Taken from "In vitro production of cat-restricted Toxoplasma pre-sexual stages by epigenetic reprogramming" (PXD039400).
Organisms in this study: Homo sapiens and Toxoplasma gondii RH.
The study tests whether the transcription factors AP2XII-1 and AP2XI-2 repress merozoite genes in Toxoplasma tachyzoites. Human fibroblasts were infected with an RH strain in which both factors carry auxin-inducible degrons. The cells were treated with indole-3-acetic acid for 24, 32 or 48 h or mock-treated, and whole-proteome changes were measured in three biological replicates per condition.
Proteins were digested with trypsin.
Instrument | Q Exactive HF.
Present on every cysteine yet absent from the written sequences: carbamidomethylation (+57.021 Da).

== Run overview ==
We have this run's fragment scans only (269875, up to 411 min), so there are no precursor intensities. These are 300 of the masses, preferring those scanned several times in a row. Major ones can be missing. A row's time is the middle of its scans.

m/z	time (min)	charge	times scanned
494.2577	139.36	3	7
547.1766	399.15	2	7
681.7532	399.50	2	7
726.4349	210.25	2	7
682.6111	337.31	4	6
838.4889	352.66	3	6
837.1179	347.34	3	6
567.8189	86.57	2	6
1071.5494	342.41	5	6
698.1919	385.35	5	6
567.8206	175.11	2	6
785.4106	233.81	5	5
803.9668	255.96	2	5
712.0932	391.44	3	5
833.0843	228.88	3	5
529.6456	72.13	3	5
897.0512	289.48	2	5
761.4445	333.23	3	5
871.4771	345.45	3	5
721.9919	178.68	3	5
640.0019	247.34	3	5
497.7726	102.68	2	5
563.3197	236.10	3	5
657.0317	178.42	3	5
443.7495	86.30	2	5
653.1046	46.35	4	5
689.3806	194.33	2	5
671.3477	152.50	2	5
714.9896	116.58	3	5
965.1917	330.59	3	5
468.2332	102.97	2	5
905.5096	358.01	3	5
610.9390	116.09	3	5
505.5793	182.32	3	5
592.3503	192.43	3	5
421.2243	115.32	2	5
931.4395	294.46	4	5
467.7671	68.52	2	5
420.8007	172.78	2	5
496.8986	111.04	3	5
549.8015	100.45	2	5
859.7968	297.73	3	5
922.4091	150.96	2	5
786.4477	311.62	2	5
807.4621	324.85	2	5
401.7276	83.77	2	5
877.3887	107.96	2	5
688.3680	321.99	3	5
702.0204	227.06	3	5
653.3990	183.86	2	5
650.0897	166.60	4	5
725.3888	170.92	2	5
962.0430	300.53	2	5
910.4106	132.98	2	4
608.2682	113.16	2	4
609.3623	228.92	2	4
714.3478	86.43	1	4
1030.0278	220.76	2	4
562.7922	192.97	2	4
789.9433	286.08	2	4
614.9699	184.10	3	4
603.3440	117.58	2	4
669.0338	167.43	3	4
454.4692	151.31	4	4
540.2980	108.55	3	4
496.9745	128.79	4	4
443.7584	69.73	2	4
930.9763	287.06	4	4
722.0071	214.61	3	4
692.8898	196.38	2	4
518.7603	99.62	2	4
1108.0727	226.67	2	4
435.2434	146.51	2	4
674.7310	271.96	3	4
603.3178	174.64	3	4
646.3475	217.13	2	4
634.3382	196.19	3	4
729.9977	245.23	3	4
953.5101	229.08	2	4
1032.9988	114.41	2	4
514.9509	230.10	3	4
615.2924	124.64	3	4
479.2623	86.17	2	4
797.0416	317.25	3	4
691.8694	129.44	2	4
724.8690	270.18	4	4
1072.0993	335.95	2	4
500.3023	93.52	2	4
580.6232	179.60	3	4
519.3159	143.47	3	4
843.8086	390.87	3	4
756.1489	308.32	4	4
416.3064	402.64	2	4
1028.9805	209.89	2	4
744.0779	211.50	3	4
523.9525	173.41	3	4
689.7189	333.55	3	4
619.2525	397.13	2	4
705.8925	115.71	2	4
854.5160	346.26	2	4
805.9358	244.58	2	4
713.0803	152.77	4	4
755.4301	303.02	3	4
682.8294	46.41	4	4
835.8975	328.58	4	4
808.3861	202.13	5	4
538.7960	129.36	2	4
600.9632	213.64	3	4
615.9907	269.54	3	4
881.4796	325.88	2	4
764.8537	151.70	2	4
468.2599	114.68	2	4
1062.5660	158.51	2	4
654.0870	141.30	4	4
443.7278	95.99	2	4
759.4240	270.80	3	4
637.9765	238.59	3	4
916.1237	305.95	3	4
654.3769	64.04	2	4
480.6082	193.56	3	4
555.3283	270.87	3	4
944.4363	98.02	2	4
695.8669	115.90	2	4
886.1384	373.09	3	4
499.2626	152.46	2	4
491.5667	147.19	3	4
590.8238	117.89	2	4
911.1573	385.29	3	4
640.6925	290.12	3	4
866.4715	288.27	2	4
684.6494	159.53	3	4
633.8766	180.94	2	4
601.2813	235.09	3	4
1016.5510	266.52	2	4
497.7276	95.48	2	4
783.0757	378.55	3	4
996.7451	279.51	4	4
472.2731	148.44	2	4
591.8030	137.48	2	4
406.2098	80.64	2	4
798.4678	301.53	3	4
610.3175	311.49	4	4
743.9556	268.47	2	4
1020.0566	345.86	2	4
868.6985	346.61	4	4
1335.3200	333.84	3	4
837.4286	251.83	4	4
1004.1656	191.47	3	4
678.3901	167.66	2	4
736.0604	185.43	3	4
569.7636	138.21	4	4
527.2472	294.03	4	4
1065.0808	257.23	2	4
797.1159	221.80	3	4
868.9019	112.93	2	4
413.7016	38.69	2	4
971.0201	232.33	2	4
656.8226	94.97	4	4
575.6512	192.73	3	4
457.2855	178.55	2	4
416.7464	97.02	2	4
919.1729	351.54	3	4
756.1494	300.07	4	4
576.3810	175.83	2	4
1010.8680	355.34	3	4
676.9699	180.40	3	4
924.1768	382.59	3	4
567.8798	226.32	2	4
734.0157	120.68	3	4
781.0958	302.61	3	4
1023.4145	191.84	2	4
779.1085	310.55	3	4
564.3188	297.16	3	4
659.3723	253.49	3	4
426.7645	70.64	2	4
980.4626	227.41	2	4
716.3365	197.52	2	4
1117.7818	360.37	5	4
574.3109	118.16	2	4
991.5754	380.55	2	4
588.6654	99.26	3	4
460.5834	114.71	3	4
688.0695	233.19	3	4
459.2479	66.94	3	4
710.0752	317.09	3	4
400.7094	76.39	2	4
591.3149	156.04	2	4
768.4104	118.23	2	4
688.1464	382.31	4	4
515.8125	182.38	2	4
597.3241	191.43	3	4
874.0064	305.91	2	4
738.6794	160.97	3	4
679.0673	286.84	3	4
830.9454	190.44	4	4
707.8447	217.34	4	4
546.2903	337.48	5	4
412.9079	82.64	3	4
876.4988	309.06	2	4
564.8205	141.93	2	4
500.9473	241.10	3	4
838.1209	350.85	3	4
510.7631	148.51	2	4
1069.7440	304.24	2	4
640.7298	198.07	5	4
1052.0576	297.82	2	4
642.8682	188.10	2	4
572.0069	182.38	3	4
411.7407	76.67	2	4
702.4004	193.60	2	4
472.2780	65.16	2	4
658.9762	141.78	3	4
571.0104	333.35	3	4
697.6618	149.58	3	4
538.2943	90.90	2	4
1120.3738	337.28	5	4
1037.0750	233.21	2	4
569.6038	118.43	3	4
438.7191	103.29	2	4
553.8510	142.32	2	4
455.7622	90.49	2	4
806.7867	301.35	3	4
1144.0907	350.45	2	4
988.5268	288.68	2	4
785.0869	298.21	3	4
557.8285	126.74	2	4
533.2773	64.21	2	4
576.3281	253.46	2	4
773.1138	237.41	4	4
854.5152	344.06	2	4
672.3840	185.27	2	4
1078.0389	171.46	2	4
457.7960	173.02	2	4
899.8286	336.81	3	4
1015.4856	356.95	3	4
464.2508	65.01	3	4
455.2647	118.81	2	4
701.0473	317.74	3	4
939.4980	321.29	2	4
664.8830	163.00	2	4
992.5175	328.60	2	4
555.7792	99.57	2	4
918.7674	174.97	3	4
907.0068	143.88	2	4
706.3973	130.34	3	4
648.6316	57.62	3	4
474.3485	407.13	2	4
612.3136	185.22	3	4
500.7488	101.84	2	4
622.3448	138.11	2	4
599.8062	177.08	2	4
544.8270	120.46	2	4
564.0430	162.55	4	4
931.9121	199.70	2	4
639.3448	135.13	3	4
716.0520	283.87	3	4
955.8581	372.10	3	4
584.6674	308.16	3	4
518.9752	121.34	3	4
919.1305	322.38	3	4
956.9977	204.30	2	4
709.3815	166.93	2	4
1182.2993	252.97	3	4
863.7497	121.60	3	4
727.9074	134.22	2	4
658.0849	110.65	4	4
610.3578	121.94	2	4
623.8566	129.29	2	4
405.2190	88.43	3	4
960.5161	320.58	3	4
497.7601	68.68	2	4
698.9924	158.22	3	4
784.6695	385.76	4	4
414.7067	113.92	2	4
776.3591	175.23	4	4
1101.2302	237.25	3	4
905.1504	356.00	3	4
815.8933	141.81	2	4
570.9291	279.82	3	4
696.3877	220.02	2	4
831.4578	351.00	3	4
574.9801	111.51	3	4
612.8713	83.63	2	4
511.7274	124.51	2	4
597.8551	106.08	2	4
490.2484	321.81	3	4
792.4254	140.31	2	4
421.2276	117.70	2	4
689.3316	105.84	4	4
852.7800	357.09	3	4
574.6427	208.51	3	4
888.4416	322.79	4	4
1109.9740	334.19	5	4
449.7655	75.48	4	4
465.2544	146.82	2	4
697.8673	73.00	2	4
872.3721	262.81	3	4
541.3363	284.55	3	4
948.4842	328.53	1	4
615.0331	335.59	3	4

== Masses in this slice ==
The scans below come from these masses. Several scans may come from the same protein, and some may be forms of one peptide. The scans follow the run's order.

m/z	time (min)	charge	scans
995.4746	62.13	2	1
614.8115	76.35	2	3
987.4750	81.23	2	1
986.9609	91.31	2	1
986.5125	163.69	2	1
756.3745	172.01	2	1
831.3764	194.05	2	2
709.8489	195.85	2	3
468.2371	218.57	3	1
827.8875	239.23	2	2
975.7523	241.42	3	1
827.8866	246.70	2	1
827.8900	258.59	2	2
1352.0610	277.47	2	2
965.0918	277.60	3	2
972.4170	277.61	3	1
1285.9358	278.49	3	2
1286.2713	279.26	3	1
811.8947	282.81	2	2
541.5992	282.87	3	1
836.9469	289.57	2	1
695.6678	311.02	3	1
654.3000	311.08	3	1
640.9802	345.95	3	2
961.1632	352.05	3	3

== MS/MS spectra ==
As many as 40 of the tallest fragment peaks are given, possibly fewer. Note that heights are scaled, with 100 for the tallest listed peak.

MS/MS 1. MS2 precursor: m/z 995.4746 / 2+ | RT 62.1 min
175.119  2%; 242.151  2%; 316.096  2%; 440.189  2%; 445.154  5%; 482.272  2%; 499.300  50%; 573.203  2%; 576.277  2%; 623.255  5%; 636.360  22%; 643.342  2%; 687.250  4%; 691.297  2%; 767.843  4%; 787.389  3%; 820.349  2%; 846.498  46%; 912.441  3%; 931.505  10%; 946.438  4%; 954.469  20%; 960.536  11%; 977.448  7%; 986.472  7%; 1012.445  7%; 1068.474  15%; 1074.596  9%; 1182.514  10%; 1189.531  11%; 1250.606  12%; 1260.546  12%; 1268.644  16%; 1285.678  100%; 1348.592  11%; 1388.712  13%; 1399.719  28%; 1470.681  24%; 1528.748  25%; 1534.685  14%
Assignments: 175.12 (y1); 440.19 (internal NPNN); 445.15 (b3-NH3); 482.27 (y4-NH3); 499.30 (y4); 636.36 (y5); 643.34 (y11(2+)); 687.25 (b5-H2O); 846.50 (y7); 960.54 (y8); 986.47 (prec-H2O(2+)); 1268.64 (y11-NH3); 1285.68 (y11); 1399.72 (y12); 1528.75 (y13)
Possible peptides:
#1 QWM[Oxidation]ENPNNNPIHPNLR [99%]

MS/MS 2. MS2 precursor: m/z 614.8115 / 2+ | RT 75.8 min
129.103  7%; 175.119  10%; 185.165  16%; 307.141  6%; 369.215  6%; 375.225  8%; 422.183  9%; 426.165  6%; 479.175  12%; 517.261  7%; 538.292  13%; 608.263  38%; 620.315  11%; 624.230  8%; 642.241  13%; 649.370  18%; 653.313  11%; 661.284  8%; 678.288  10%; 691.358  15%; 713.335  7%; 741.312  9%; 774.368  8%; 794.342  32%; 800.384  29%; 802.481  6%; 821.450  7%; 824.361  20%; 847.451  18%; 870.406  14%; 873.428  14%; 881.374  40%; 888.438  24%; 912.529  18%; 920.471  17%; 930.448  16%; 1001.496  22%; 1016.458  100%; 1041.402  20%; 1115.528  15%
Assignments: 129.10 (y1-H2O); 185.17 (a2); 375.23 (y3); 426.17 (internal FDY); 479.18 (internal SEFD); 538.29 (y4); 653.31 (y5); 800.38 (y6); 1016.46 (y8); 1115.53 (y9)
Possible peptides:
#1 IVSEFDYVEK [99%]

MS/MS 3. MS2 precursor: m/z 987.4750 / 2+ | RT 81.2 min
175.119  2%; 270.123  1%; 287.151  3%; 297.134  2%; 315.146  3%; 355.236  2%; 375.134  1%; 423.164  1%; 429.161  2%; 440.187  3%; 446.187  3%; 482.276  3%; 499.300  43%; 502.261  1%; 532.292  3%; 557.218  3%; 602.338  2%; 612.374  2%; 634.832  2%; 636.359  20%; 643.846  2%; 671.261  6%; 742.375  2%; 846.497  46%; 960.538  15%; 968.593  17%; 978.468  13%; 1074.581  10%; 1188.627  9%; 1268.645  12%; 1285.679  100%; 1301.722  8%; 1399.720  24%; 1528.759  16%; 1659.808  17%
Compared with scan 1, this peptide measures about 16.00 Da lighter. Recurring here: that scan's y1, y4, y5, y7, y8, y11, y12 and y13.
Assignments: 175.12 (y1); 287.15 (a2); 297.13 (b2-H2O); 315.15 (b2); 375.13 (internal MEN); 429.16 (b3-NH3); 440.19 (internal NPNN); 446.19 (b3); 482.28 (y4-NH3); 499.30 (y4); 557.22 (b4-H2O); 634.83 (y11-NH3(2+)); 636.36 (y5); 671.26 (b5-H2O); 846.50 (y7); 960.54 (y8); 978.47 (prec-H2O(2+)); 1074.58 (y9); 1188.63 (y10); 1268.65 (y11-NH3); 1285.68 (y11); 1399.72 (y12); 1528.76 (y13); 1659.81 (y14)
Possible peptides:
#1 QWMENPNNNPIHPNLR [99%]

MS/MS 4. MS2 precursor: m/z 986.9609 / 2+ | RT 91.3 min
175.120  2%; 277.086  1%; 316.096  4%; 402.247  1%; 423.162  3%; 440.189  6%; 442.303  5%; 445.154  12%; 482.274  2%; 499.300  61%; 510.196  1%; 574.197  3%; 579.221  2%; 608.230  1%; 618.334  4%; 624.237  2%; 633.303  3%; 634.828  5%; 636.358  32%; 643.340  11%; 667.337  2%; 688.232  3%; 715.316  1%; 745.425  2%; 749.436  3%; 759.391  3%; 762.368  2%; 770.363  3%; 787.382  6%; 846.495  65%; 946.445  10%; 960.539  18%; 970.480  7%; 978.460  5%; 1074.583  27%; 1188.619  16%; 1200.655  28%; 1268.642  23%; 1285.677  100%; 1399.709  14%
Relative to scan 1, this peptide measures about 17.03 Da lighter. Shared peaks include that scan's y1, y4, y5, y7, y8, y11, y11(2+) and y12.
Assignments: 175.12 (y1); 277.09 (internal M[Oxidation]E); 402.25 (y3); 440.19 (internal NPNN); 445.15 (b3); 482.27 (y4-NH3); 499.30 (y4); 510.20 (b4-CH4SO); 574.20 (b4); 624.24 (b5-CH4SO); 634.83 (y11-NH3(2+)); 636.36 (y5); 643.34 (y11(2+)); 749.44 (y6); 846.50 (y7); 960.54 (y8); 1074.58 (y9); 1188.62 (y10); 1268.64 (y11-NH3); 1285.68 (y11); 1399.71 (y12)
Possible peptides:
#1 [Gln->pyro-Glu]-QWM[Oxidation]ENPNNNPIHPNLR [99%]

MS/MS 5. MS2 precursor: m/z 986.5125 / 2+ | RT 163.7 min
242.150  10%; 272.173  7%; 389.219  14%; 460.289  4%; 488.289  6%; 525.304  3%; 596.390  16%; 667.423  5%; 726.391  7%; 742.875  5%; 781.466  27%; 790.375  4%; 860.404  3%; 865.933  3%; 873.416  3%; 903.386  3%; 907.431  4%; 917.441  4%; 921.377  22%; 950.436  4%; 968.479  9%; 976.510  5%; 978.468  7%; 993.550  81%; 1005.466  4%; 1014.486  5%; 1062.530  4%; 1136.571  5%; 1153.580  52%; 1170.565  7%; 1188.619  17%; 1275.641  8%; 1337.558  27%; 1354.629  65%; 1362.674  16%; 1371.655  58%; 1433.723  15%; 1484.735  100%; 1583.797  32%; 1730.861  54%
Assignments: no assignments
Possible peptides: unknown

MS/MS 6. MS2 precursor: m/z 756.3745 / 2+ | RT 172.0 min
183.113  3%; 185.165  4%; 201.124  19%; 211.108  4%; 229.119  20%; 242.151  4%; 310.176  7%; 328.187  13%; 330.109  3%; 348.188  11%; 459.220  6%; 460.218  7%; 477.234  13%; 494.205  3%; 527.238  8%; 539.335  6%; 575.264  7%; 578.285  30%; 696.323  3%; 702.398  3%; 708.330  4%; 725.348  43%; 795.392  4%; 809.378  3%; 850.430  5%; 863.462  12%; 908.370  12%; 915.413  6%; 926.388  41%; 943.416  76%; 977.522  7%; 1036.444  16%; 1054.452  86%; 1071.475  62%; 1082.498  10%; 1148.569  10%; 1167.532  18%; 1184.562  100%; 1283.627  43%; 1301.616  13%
Assignments: 201.12 (a2); 211.11 (b2-H2O); 229.12 (b2); 242.15 (internal LQ); 310.18 (b3-H2O); 328.19 (b3); 348.19 (y3); 459.22 (y4-H2O); 460.22 (internal LQW[Dioxidation]); 477.23 (y4); 494.21 (internal QW[Dioxidation]F); 527.24 (y8-H2O(2+)); 578.29 (y5); 725.35 (y6); 926.39 (y7-NH3); 943.42 (y7); 1054.45 (y8-NH3); 1071.48 (y8); 1167.53 (y9-NH3); 1184.56 (y9); 1283.63 (y10)
Possible peptides:
#1 EVVLQW[Dioxidation]FTENSK [90%]

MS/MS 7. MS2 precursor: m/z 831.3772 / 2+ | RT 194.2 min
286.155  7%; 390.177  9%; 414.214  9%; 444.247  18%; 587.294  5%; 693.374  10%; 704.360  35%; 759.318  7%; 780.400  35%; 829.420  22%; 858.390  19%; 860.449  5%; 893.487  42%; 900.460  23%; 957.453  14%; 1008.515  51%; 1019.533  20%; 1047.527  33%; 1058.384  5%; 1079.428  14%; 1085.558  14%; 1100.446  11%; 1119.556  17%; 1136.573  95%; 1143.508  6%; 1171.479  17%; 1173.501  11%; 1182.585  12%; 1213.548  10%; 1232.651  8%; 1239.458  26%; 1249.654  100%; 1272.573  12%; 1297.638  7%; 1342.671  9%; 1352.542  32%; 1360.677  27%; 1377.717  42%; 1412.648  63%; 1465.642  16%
Assignments: 390.18 (y3); 858.39 (b7); 957.45 (b8); 1079.43 (y8); 1239.46 (y9); 1272.57 (b10); 1352.54 (y10); 1465.64 (y11)
Possible peptides:
#1 VPLLCCDVWEHAY [99%]

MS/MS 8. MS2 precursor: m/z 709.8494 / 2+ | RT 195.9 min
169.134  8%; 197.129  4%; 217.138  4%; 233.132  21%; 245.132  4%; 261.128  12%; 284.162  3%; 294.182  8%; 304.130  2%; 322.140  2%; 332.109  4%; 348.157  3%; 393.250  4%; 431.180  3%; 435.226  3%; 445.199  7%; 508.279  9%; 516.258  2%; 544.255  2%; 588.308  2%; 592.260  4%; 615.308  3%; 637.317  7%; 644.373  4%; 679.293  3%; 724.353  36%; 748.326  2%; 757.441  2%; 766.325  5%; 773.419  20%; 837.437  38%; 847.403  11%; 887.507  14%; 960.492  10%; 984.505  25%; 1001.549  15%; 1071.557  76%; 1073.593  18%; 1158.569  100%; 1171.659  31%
Assignments: 197.13 (b2-CH4SO); 233.13 (a2); 261.13 (b2); 284.16 (b3-CH4SO); 294.18 (y2); 304.13 (internal SSF-H2O); 322.14 (internal SSF); 332.11 (internal SED); 348.16 (b3); 393.25 (y3); 431.18 (internal SEDV); 435.23 (internal LSSF); 508.28 (y4); 637.32 (y5); 724.35 (y6); 837.44 (y7); 984.51 (y8); 1158.57 (y10)
Possible peptides:
#1 M[Oxidation]LSSFLSEDVFK [99%]

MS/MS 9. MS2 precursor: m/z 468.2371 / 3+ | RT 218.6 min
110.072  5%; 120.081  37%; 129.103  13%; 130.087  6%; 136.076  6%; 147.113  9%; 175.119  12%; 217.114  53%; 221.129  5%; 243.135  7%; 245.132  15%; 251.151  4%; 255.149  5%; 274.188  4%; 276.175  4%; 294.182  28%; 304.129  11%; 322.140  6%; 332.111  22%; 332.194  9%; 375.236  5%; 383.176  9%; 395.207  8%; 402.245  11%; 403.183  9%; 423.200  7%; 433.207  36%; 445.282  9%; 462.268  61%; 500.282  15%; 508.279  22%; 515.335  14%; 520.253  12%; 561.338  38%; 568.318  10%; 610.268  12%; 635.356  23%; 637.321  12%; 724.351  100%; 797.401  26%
Compared with scan 8, the neutral mass is about 15.99 Da lighter. Shared peaks include scan 8's y2, y4, y5 and y6. Shifted by that mass: scan 8's b2 to 245.13.
Assignments: 120.08 (imm F); 129.10 (y1-H2O); 130.09 (y1-NH3); 147.11 (y1); 245.13 (b2); 294.18 (y2); 304.13 (internal SSF-H2O); 322.14 (internal SSF); 332.11 (internal SED); 508.28 (y4); 637.32 (y5); 724.35 (y6)
Possible peptides:
#1 MLSSFLSEDVFK [99%]

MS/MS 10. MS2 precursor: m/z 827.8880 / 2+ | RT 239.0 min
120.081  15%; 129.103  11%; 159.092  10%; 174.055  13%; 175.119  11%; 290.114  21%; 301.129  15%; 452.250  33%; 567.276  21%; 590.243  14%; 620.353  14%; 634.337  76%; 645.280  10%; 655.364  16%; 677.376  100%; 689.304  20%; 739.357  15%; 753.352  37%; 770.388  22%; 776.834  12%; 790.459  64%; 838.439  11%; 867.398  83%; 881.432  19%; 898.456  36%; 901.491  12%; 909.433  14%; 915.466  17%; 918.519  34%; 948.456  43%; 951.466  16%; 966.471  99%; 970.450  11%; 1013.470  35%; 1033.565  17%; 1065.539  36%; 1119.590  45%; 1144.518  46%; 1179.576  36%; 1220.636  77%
Assignments: 120.08 (imm F); 129.10 (y1-H2O); 159.09 (imm W); 290.11 (b2); 452.25 (y4); 567.28 (y5); 689.30 (b5); 753.35 (y6); 867.40 (y7); 948.46 (y8-H2O); 966.47 (y8); 1065.54 (y9); 1179.58 (y10)
Possible peptides:
#1 AW[Dioxidation]WNVVNWDFASK [85%]

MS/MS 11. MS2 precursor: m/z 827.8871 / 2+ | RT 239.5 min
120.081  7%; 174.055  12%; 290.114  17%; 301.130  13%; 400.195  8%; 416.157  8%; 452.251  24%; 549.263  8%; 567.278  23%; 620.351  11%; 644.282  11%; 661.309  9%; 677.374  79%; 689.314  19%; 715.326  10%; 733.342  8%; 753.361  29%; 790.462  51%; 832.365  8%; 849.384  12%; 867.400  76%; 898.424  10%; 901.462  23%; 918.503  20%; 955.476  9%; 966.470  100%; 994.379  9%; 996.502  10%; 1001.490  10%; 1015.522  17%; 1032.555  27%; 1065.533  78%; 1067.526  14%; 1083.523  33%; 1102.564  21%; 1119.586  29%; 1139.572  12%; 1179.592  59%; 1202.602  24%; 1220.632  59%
The same precursor as scan 10. Recurring here: scan 10's b2, y4, y5, y6, y7, y8, y9 and y10.
Assignments: 120.08 (imm F); 290.11 (b2); 301.13 (internal WN); 400.20 (internal WNV); 416.16 (internal NWD); 452.25 (y4); 549.26 (y5-H2O); 567.28 (y5); 753.36 (y6); 849.38 (y7-H2O); 867.40 (y7); 966.47 (y8); 1065.53 (y9); 1179.59 (y10)
Possible peptides:
#1 AW[Dioxidation]WNVVNWDFASK [85%]

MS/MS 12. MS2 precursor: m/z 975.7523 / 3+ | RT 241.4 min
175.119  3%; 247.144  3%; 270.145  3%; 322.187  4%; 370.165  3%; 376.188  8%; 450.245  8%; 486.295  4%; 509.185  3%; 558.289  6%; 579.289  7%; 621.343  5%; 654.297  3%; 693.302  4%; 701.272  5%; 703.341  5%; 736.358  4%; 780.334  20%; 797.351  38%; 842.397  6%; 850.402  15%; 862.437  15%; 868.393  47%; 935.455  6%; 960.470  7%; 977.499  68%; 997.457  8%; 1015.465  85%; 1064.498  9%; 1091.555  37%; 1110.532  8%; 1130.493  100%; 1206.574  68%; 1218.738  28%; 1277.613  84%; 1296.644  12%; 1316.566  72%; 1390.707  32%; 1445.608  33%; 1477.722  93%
Assignments: 175.12 (y1); 270.15 (b3-H2O); 322.19 (y2); 450.25 (y3); 579.29 (y4); 780.33 (y5-NH3); 797.35 (y5); 868.39 (y6); 997.46 (y7-H2O); 1015.47 (y7); 1130.49 (y8); 1316.57 (y9); 1445.61 (y10)
Possible peptides:
#1 STVYCNAIAQGGEEEWDFAW[Dioxidation]EQFR [40%]

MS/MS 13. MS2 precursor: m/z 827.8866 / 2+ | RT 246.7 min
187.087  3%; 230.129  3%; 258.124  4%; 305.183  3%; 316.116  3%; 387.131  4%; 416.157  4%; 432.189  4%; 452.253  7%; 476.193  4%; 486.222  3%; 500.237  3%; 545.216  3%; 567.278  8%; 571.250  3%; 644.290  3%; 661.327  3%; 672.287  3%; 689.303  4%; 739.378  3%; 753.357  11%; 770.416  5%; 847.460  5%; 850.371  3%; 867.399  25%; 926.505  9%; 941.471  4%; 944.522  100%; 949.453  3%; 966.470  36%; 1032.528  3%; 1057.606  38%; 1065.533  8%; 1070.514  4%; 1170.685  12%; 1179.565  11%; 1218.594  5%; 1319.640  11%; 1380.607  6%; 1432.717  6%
The same precursor as scan 11, but 7 min later. A modification may sit on another residue here, which would move the fragments between the two sites. Shared peaks include that scan's y4, y5, y6, y7, y8 and y9.
Assignments: 230.13 (a2); 258.12 (b2); 305.18 (y3); 416.16 (internal NWD); 432.19 (internal W[Dioxidation]NV); 452.25 (y4); 476.19 (b3); 567.28 (y5); 689.30 (b5); 753.36 (y6); 850.37 (y7-NH3); 867.40 (y7); 966.47 (y8); 1065.53 (y9)
Possible peptides:
#1 AWW[Dioxidation]NVVNWDFASK [90%]

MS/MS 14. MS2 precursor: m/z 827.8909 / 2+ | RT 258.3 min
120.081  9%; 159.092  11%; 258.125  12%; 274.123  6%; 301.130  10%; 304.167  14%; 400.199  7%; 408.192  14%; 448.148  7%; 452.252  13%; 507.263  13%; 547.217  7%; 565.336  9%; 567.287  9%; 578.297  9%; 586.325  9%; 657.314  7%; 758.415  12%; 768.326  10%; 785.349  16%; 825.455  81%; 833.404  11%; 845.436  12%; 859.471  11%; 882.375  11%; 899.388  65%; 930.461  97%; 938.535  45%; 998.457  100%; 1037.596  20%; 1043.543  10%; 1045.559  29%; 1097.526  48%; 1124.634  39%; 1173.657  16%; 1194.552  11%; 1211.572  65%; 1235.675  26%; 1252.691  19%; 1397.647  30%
Assignments: 120.08 (imm F); 159.09 (imm W); 258.13 (b2); 301.13 (internal WN); 400.20 (internal WNV); 448.15 (internal NW[Dioxidation]D); 452.25 (y4); 547.22 (internal VNW[Dioxidation]D); 657.31 (b5); 768.33 (y6-NH3); 785.35 (y6); 882.38 (y7-NH3); 899.39 (y7); 998.46 (y8); 1097.53 (y9); 1194.55 (y10-NH3); 1211.57 (y10); 1397.65 (y11)
Possible peptides:
#1 AWWNVVNW[Dioxidation]DFASK [90%]

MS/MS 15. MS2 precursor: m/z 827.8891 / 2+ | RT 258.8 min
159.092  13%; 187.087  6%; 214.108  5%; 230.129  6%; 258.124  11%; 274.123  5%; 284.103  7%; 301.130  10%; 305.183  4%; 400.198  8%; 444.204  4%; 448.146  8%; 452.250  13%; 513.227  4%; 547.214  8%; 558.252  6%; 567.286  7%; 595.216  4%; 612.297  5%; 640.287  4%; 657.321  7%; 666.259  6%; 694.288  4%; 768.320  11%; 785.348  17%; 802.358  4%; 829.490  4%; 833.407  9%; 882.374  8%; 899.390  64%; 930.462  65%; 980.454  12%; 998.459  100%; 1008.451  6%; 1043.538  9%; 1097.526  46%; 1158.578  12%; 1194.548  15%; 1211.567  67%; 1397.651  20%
Same precursor as scan 14. The peaks in common include scan 14's b5, y4, y6, y7, y8, y9, y10 and y11.
Assignments: 159.09 (imm W); 230.13 (a2); 258.12 (b2); 301.13 (internal WN); 305.18 (y3); 400.20 (internal WNV); 444.20 (b3); 448.15 (internal NW[Dioxidation]D); 452.25 (y4); 547.21 (internal VNW[Dioxidation]D); 558.25 (b4); 595.22 (internal NW[Dioxidation]DF); 640.29 (b5-NH3); 657.32 (b5); 768.32 (y6-NH3); 785.35 (y6); 899.39 (y7); 980.45 (y8-H2O); 998.46 (y8); 1097.53 (y9); 1194.55 (y10-NH3); 1211.57 (y10); 1397.65 (y11)
Possible peptides:
#1 AWWNVVNW[Dioxidation]DFASK [90%]

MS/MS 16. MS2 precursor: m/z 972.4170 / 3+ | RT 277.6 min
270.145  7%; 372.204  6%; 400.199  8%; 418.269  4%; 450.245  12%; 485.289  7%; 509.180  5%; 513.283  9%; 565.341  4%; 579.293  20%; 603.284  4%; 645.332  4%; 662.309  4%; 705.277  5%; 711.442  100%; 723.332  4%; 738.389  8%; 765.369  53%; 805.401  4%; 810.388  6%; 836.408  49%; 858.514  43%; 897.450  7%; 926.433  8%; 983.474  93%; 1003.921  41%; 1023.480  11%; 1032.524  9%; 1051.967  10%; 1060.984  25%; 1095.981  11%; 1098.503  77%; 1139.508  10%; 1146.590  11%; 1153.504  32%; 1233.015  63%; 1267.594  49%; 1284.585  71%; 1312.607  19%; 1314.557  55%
Assignments: 270.15 (b3-H2O); 450.25 (y3); 509.18 (internal YCNA); 579.29 (y4); 765.37 (y5); 836.41 (y6); 983.47 (y7); 1003.92 (y16(2+)); 1095.98 (y18(2+)); 1098.50 (y8); 1233.02 (y20(2+)); 1284.59 (y9); 1314.56 (y21(2+))
Possible peptides:
#1 STVYCNAIAQGGEEEWDFAWEQFR plus a sodium ion in place of a proton (+21.982 Da), site not determined [40%]

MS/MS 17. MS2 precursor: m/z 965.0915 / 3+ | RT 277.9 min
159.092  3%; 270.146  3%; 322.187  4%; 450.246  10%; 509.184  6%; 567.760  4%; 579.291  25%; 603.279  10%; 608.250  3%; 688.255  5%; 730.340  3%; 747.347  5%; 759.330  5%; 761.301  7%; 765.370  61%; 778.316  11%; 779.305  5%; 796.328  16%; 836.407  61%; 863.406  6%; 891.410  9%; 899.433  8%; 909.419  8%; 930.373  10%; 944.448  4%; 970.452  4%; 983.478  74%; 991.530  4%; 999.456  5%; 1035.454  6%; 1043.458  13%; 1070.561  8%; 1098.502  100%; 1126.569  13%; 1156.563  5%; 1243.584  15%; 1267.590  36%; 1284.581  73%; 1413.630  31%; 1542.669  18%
Assignments: 159.09 (imm W); 270.15 (b3-H2O); 322.19 (y2); 450.25 (y3); 509.18 (internal YCNA); 579.29 (y4); 765.37 (y5); 778.32 (b7-H2O); 779.31 (b7-NH3); 796.33 (b7); 836.41 (y6); 891.41 (b8-H2O); 909.42 (b8); 983.48 (y7); 1098.50 (y8); 1284.58 (y9); 1413.63 (y10); 1542.67 (y11)
Possible peptides:
#1 STVYCNAIAQGGEEEWDFAWEQFR [99%]

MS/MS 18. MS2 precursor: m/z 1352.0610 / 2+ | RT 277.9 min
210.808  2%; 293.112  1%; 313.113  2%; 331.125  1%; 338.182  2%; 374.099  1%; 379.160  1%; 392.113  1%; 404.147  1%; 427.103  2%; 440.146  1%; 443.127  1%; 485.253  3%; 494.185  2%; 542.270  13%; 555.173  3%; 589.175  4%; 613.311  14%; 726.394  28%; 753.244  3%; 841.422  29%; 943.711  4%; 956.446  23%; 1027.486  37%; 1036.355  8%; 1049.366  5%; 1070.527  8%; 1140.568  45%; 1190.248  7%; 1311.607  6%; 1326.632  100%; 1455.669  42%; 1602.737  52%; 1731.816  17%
Assignments: 293.11 (internal YE); 313.11 (b3-H2O); 331.13 (b3); 338.18 (y2); 374.10 (internal EM[Oxidation]D-H2O); 379.16 (internal SQY); 392.11 (internal EM[Oxidation]D); 440.15 (internal YEM[Oxidation]); 485.25 (y3); 494.19 (b4); 542.27 (y4); 555.17 (internal YEM[Oxidation]D); 613.31 (y5); 726.39 (y6); 753.24 (b6-NH3); 841.42 (y7); 956.45 (y8); 1027.49 (y9); 1140.57 (y10); 1326.63 (y12); 1455.67 (y13); 1602.74 (y14)
Possible peptides:
#1 DSQYEM[Oxidation]DSEFEGELADDLAGFYR [99%]

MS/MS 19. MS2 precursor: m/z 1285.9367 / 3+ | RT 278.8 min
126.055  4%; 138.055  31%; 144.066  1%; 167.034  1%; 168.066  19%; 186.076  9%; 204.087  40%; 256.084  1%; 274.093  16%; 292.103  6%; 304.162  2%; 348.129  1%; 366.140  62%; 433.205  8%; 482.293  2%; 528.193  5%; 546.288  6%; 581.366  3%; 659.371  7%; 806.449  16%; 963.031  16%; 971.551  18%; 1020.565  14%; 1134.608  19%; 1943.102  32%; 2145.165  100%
Assignments: 138.06 (oxonium HexNAc fragment); 144.07 (oxonium HexNAc fragment); 168.07 (oxonium HexNAc-2H2O); 186.08 (oxonium HexNAc-H2O); 204.09 (oxonium HexNAc); 274.09 (oxonium NeuAc-H2O); 292.10 (oxonium NeuAc); 304.16 (y2); 366.14 (oxonium HexHexNAc); 433.21 (y3); 528.19 (oxonium Hex2HexNAc); 546.29 (y4); 581.37 (b6); 659.37 (y5); 806.45 (y6); 971.55 (Y0(2+)); 1020.57 (y8); 1134.61 (y9); 2145.17 (Y1)
Possible peptides:
#1 VPVTLALN[Glycan:HexNAc4Hex5NeuAc1]NTLFLIEER [90%]

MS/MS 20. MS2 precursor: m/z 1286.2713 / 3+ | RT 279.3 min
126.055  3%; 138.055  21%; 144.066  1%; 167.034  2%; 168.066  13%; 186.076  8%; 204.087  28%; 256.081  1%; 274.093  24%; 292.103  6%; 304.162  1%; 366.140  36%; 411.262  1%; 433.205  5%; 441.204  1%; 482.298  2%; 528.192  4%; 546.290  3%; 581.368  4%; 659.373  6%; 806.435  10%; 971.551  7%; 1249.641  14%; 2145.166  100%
Assignments: 138.06 (oxonium HexNAc fragment); 144.07 (oxonium HexNAc fragment); 168.07 (oxonium HexNAc-2H2O); 186.08 (oxonium HexNAc-H2O); 204.09 (oxonium HexNAc); 274.09 (oxonium NeuAc-H2O); 292.10 (oxonium NeuAc); 304.16 (y2); 366.14 (oxonium HexHexNAc); 411.26 (internal PVTL); 433.21 (y3); 482.30 (internal PVTLA); 528.19 (oxonium Hex2HexNAc); 546.29 (y4); 581.37 (b6); 659.37 (y5); 806.44 (y6); 971.55 (Y0(2+)); 2145.17 (Y1)
Possible peptides:
#1 VPVTLALN[Glycan:HexNAc4Hex5NeuAc1]NTLFLIEER at M+1 [90%]

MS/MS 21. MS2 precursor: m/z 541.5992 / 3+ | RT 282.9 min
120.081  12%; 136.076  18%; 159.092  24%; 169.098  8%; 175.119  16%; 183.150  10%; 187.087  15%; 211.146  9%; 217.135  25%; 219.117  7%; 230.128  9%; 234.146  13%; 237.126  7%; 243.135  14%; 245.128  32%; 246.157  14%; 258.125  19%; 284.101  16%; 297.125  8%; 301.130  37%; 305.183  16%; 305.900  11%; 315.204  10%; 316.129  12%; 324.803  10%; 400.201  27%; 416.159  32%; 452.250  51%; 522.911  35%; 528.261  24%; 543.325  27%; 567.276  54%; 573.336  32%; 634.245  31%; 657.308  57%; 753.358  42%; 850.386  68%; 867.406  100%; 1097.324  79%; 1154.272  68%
Relative to scan 13, this peptide measures about 31.98 Da lighter. Shared peaks include scan 13's b2, y3, y4, y5, y6 and y7. Shifted by that mass: scan 13's b5 to 657.31.
Assignments: 120.08 (imm F); 159.09 (imm W); 230.13 (a2); 234.15 (y2); 258.13 (b2); 301.13 (internal WN); 305.18 (y3); 400.20 (internal WNV); 416.16 (internal NWD); 452.25 (y4); 567.28 (y5); 657.31 (b5); 753.36 (y6); 850.39 (y7-NH3); 867.41 (y7)
Possible peptides:
#1 AWWNVVNWDFASK [99%]

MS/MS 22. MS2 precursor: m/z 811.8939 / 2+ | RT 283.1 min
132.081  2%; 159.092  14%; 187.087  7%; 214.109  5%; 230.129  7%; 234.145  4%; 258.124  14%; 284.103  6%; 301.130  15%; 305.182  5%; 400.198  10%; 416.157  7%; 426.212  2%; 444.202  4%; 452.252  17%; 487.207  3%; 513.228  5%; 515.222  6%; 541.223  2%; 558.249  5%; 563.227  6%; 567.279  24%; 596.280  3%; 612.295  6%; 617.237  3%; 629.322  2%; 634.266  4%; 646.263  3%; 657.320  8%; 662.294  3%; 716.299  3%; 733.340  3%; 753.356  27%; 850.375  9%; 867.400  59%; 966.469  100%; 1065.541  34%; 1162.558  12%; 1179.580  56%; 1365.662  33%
The same neutral mass as scan 21, at another charge and at about the same time. Recurring here: scan 21's b2, b5, y2, y3, y4, y5, y6 and y7.
Assignments: 159.09 (imm W); 230.13 (a2); 234.15 (y2); 258.12 (b2); 301.13 (internal WN); 305.18 (y3); 400.20 (internal WNV); 416.16 (internal NWD); 444.20 (b3); 452.25 (y4); 487.21 (internal WWN); 515.22 (internal VNWD); 541.22 (b4-NH3); 558.25 (b4); 563.23 (internal NWDF); 567.28 (y5); 629.32 (a5); 657.32 (b5); 753.36 (y6); 850.38 (y7-NH3); 867.40 (y7); 966.47 (y8); 1065.54 (y9); 1162.56 (y10-NH3); 1179.58 (y10); 1365.66 (y11)
Possible peptides:
#1 AWWNVVNWDFASK [99%]

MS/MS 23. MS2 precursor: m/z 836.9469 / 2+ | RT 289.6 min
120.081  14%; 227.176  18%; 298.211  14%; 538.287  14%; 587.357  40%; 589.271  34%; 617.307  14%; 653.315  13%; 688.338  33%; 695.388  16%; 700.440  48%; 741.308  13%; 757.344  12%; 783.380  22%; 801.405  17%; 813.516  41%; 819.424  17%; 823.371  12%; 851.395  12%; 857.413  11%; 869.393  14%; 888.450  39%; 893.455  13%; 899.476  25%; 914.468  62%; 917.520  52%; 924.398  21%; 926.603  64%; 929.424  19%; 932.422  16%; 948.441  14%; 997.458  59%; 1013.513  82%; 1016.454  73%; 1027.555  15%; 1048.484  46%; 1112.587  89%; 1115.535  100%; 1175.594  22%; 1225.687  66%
Compared with scan 2, the neutral mass is about 444.27 Da heavier. The peaks in common include that scan's y4, y5, y8 and y9.
Assignments: 120.08 (imm F); 227.18 (b2); 298.21 (b3); 538.29 (y4); 653.32 (y5); 688.34 (y11(2+)); 929.42 (y7); 1016.45 (y8); 1115.54 (y9)
Possible peptides:
#1 LLAFIVSEFDYVEK [99%]

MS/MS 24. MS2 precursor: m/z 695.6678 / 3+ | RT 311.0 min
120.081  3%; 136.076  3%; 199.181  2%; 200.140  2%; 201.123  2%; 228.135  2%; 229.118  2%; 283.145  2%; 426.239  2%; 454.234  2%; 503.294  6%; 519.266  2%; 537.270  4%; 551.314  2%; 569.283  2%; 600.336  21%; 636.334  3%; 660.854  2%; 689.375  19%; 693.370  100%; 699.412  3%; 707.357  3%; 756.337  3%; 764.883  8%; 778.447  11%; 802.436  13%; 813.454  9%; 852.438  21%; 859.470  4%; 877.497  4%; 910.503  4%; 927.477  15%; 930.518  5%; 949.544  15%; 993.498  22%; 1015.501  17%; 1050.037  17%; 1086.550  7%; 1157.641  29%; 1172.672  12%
Assignments: 120.08 (imm F); 136.08 (imm Y); 283.15 (a2); 503.29 (y4); 689.38 (y5); 852.44 (y6); 1015.50 (y7)
Possible peptides:
#1 YFTDDLAATAYYWIQSR at M+1 [90%]

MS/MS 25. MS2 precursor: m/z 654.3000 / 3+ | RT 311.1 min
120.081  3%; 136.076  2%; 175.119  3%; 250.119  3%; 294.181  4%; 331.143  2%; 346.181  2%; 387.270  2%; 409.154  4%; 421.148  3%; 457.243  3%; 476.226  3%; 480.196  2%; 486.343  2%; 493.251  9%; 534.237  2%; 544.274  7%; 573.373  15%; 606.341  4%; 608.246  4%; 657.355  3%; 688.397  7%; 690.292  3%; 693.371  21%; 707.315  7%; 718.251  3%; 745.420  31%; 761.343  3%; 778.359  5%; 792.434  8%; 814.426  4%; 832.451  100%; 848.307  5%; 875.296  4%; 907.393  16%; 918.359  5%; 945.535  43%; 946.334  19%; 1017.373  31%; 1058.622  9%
Assignments: 120.08 (imm F); 136.08 (imm Y); 294.18 (y2); 421.15 (b3-H2O); 457.24 (y3); 544.27 (y4); 657.36 (y5); 875.30 (b6); 946.33 (b7); 1017.37 (b8)
Possible peptides:
#1 QYM[Oxidation]PWEAALSSLSYFK and an aluminium ion in place of three protons (+23.958 Da), position not fixed by the fragments [40%]

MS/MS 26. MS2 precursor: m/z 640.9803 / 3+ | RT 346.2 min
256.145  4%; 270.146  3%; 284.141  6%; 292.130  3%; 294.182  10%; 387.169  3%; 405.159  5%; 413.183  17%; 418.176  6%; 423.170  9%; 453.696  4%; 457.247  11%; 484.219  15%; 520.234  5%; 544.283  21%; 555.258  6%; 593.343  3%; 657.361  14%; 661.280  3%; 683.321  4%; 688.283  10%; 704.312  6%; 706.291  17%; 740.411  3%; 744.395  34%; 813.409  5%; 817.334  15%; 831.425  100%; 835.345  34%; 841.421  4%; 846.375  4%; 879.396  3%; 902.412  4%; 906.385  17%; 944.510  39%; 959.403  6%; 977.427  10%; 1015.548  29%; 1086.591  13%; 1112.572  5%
Assignments: 256.15 (internal PW-CO); 284.14 (internal PW); 292.13 (b2); 294.18 (y2); 387.17 (internal WEA); 405.16 (b3-H2O); 413.18 (internal PWE); 423.17 (b3); 457.25 (y3); 484.22 (internal PWEA); 544.28 (y4); 555.26 (internal PWEAA); 657.36 (y5); 744.40 (y6); 813.41 (y7-H2O); 817.33 (b6-H2O); 831.43 (y7); 835.35 (b6); 906.39 (b7); 944.51 (y8); 959.40 (b8-H2O); 977.43 (b8); 1015.55 (y9); 1086.59 (y10)
Possible peptides:
#1 QYMPWEAALSSLSYFK [99%]

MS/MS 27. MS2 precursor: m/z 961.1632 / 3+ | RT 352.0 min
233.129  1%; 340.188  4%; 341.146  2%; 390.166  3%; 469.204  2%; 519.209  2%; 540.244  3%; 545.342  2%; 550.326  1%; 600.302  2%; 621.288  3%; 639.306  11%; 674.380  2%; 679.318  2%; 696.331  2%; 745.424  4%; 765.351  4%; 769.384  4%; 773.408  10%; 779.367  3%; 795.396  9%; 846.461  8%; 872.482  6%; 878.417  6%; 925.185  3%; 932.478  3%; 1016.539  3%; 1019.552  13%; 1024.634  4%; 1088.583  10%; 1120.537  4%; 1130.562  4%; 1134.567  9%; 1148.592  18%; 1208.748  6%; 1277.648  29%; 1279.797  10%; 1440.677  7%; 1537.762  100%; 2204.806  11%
Assignments: 340.19 (internal PLE); 341.15 (internal PNE); 390.17 (internal PYE); 469.20 (internal PNEQ); 519.21 (internal PYEE); 540.24 (internal PNEQA); 550.33 (internal PLEPI); 600.30 (internal PIPYE); 639.31 (internal PNEQAV); 696.33 (b7); 769.38 (y12(2+)); 773.41 (y6); 795.40 (b8); 872.48 (y7); 1019.55 (y8); 1130.56 (y9-H2O); 1134.57 (b11); 1148.59 (y9); 1277.65 (y10); 1440.68 (y11); 1537.76 (y12)
Possible peptides:
#1 GVPNEQAVPLEPIPYEEFVEQLVER [90%]

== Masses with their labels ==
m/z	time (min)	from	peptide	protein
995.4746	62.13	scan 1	QWM[Oxidation]ENPNNNPIHPNLR	ANPEP
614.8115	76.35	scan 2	IVSEFDYVEK	ANPEP
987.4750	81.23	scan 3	QWMENPNNNPIHPNLR	ANPEP
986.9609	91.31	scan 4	[Gln->pyro-Glu]-QWM[Oxidation]ENPNNNPIHPNLR	ANPEP
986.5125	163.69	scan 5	unassigned	-
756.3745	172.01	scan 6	EVVLQW[Dioxidation]FTENSK	ANPEP
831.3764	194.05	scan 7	VPLLCCDVWEHAY	Superoxide dismutase (A0A0F7V5R2)
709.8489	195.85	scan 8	M[Oxidation]LSSFLSEDVFK	ANPEP
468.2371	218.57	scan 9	MLSSFLSEDVFK	ANPEP
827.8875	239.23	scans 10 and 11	AW[Dioxidation]WNVVNWDFASK	Superoxide dismutase (A0A0F7V5R2)
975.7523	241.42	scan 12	STVYCNAIAQGGEEEWDFAW[Dioxidation]EQFR (only a guess)	ANPEP, if the peptide is right
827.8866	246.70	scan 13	AWW[Dioxidation]NVVNWDFASK	Superoxide dismutase (A0A0F7V5R2)
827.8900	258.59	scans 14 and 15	AWWNVVNW[Dioxidation]DFASK	Superoxide dismutase (A0A0F7V5R2)
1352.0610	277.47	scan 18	DSQYEM[Oxidation]DSEFEGELADDLAGFYR	ANPEP
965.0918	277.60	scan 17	STVYCNAIAQGGEEEWDFAWEQFR	ANPEP
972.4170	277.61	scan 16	STVYCNAIAQGGEEEWDFAWEQFR plus a sodium ion in place of a proton (+21.982 Da), site not determined (only a guess)	ANPEP, if the peptide is right
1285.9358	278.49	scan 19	VPVTLALN[Glycan:HexNAc4Hex5NeuAc1]NTLFLIEER	ANPEP
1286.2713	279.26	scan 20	VPVTLALN[Glycan:HexNAc4Hex5NeuAc1]NTLFLIEER at M+1	ANPEP
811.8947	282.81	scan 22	AWWNVVNWDFASK	Superoxide dismutase (A0A0F7V5R2)
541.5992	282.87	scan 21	AWWNVVNWDFASK	Superoxide dismutase (A0A0F7V5R2)
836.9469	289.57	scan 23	LLAFIVSEFDYVEK	ANPEP
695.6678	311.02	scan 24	YFTDDLAATAYYWIQSR at M+1	Uncharacterized protein (B6K9R8)
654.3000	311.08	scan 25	QYM[Oxidation]PWEAALSSLSYFK with an aluminium ion in place of three protons (+23.958 Da) (unlocalised) (only a guess)	ANPEP, if the peptide is right
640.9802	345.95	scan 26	QYMPWEAALSSLSYFK	ANPEP
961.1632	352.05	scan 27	GVPNEQAVPLEPIPYEEFVEQLVER	Uncharacterized protein (B6K9R8)

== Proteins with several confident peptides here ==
- Scans 1, 2, 3, 4, 6, 8, 9, 17, 18, 19, 20, 23 and 26: 9 peptides of Aminopeptidase N (ANPEP, P15144, Homo sapiens). These scans cover residues 173-195, 279-292, 486-497, 674-706, 778-817 and 956-967 of its 967 residues. Scans 12, 16 and 25 may belong here too.
- Scans 7, 10, 11, 13, 14, 15, 21 and 22: 2 peptides of Superoxide dismutase (BN1205_101410, A0A0F7V5R2, Toxoplasma gondii). These scans cover residues 156-168 and 182-194 of its 201 residues.
- Scans 24 and 27: 2 peptides of Uncharacterized protein (BN1205_101350, B6K9R8, Toxoplasma gondii). These scans cover residues 212-236 and 270-286 of its 394 residues.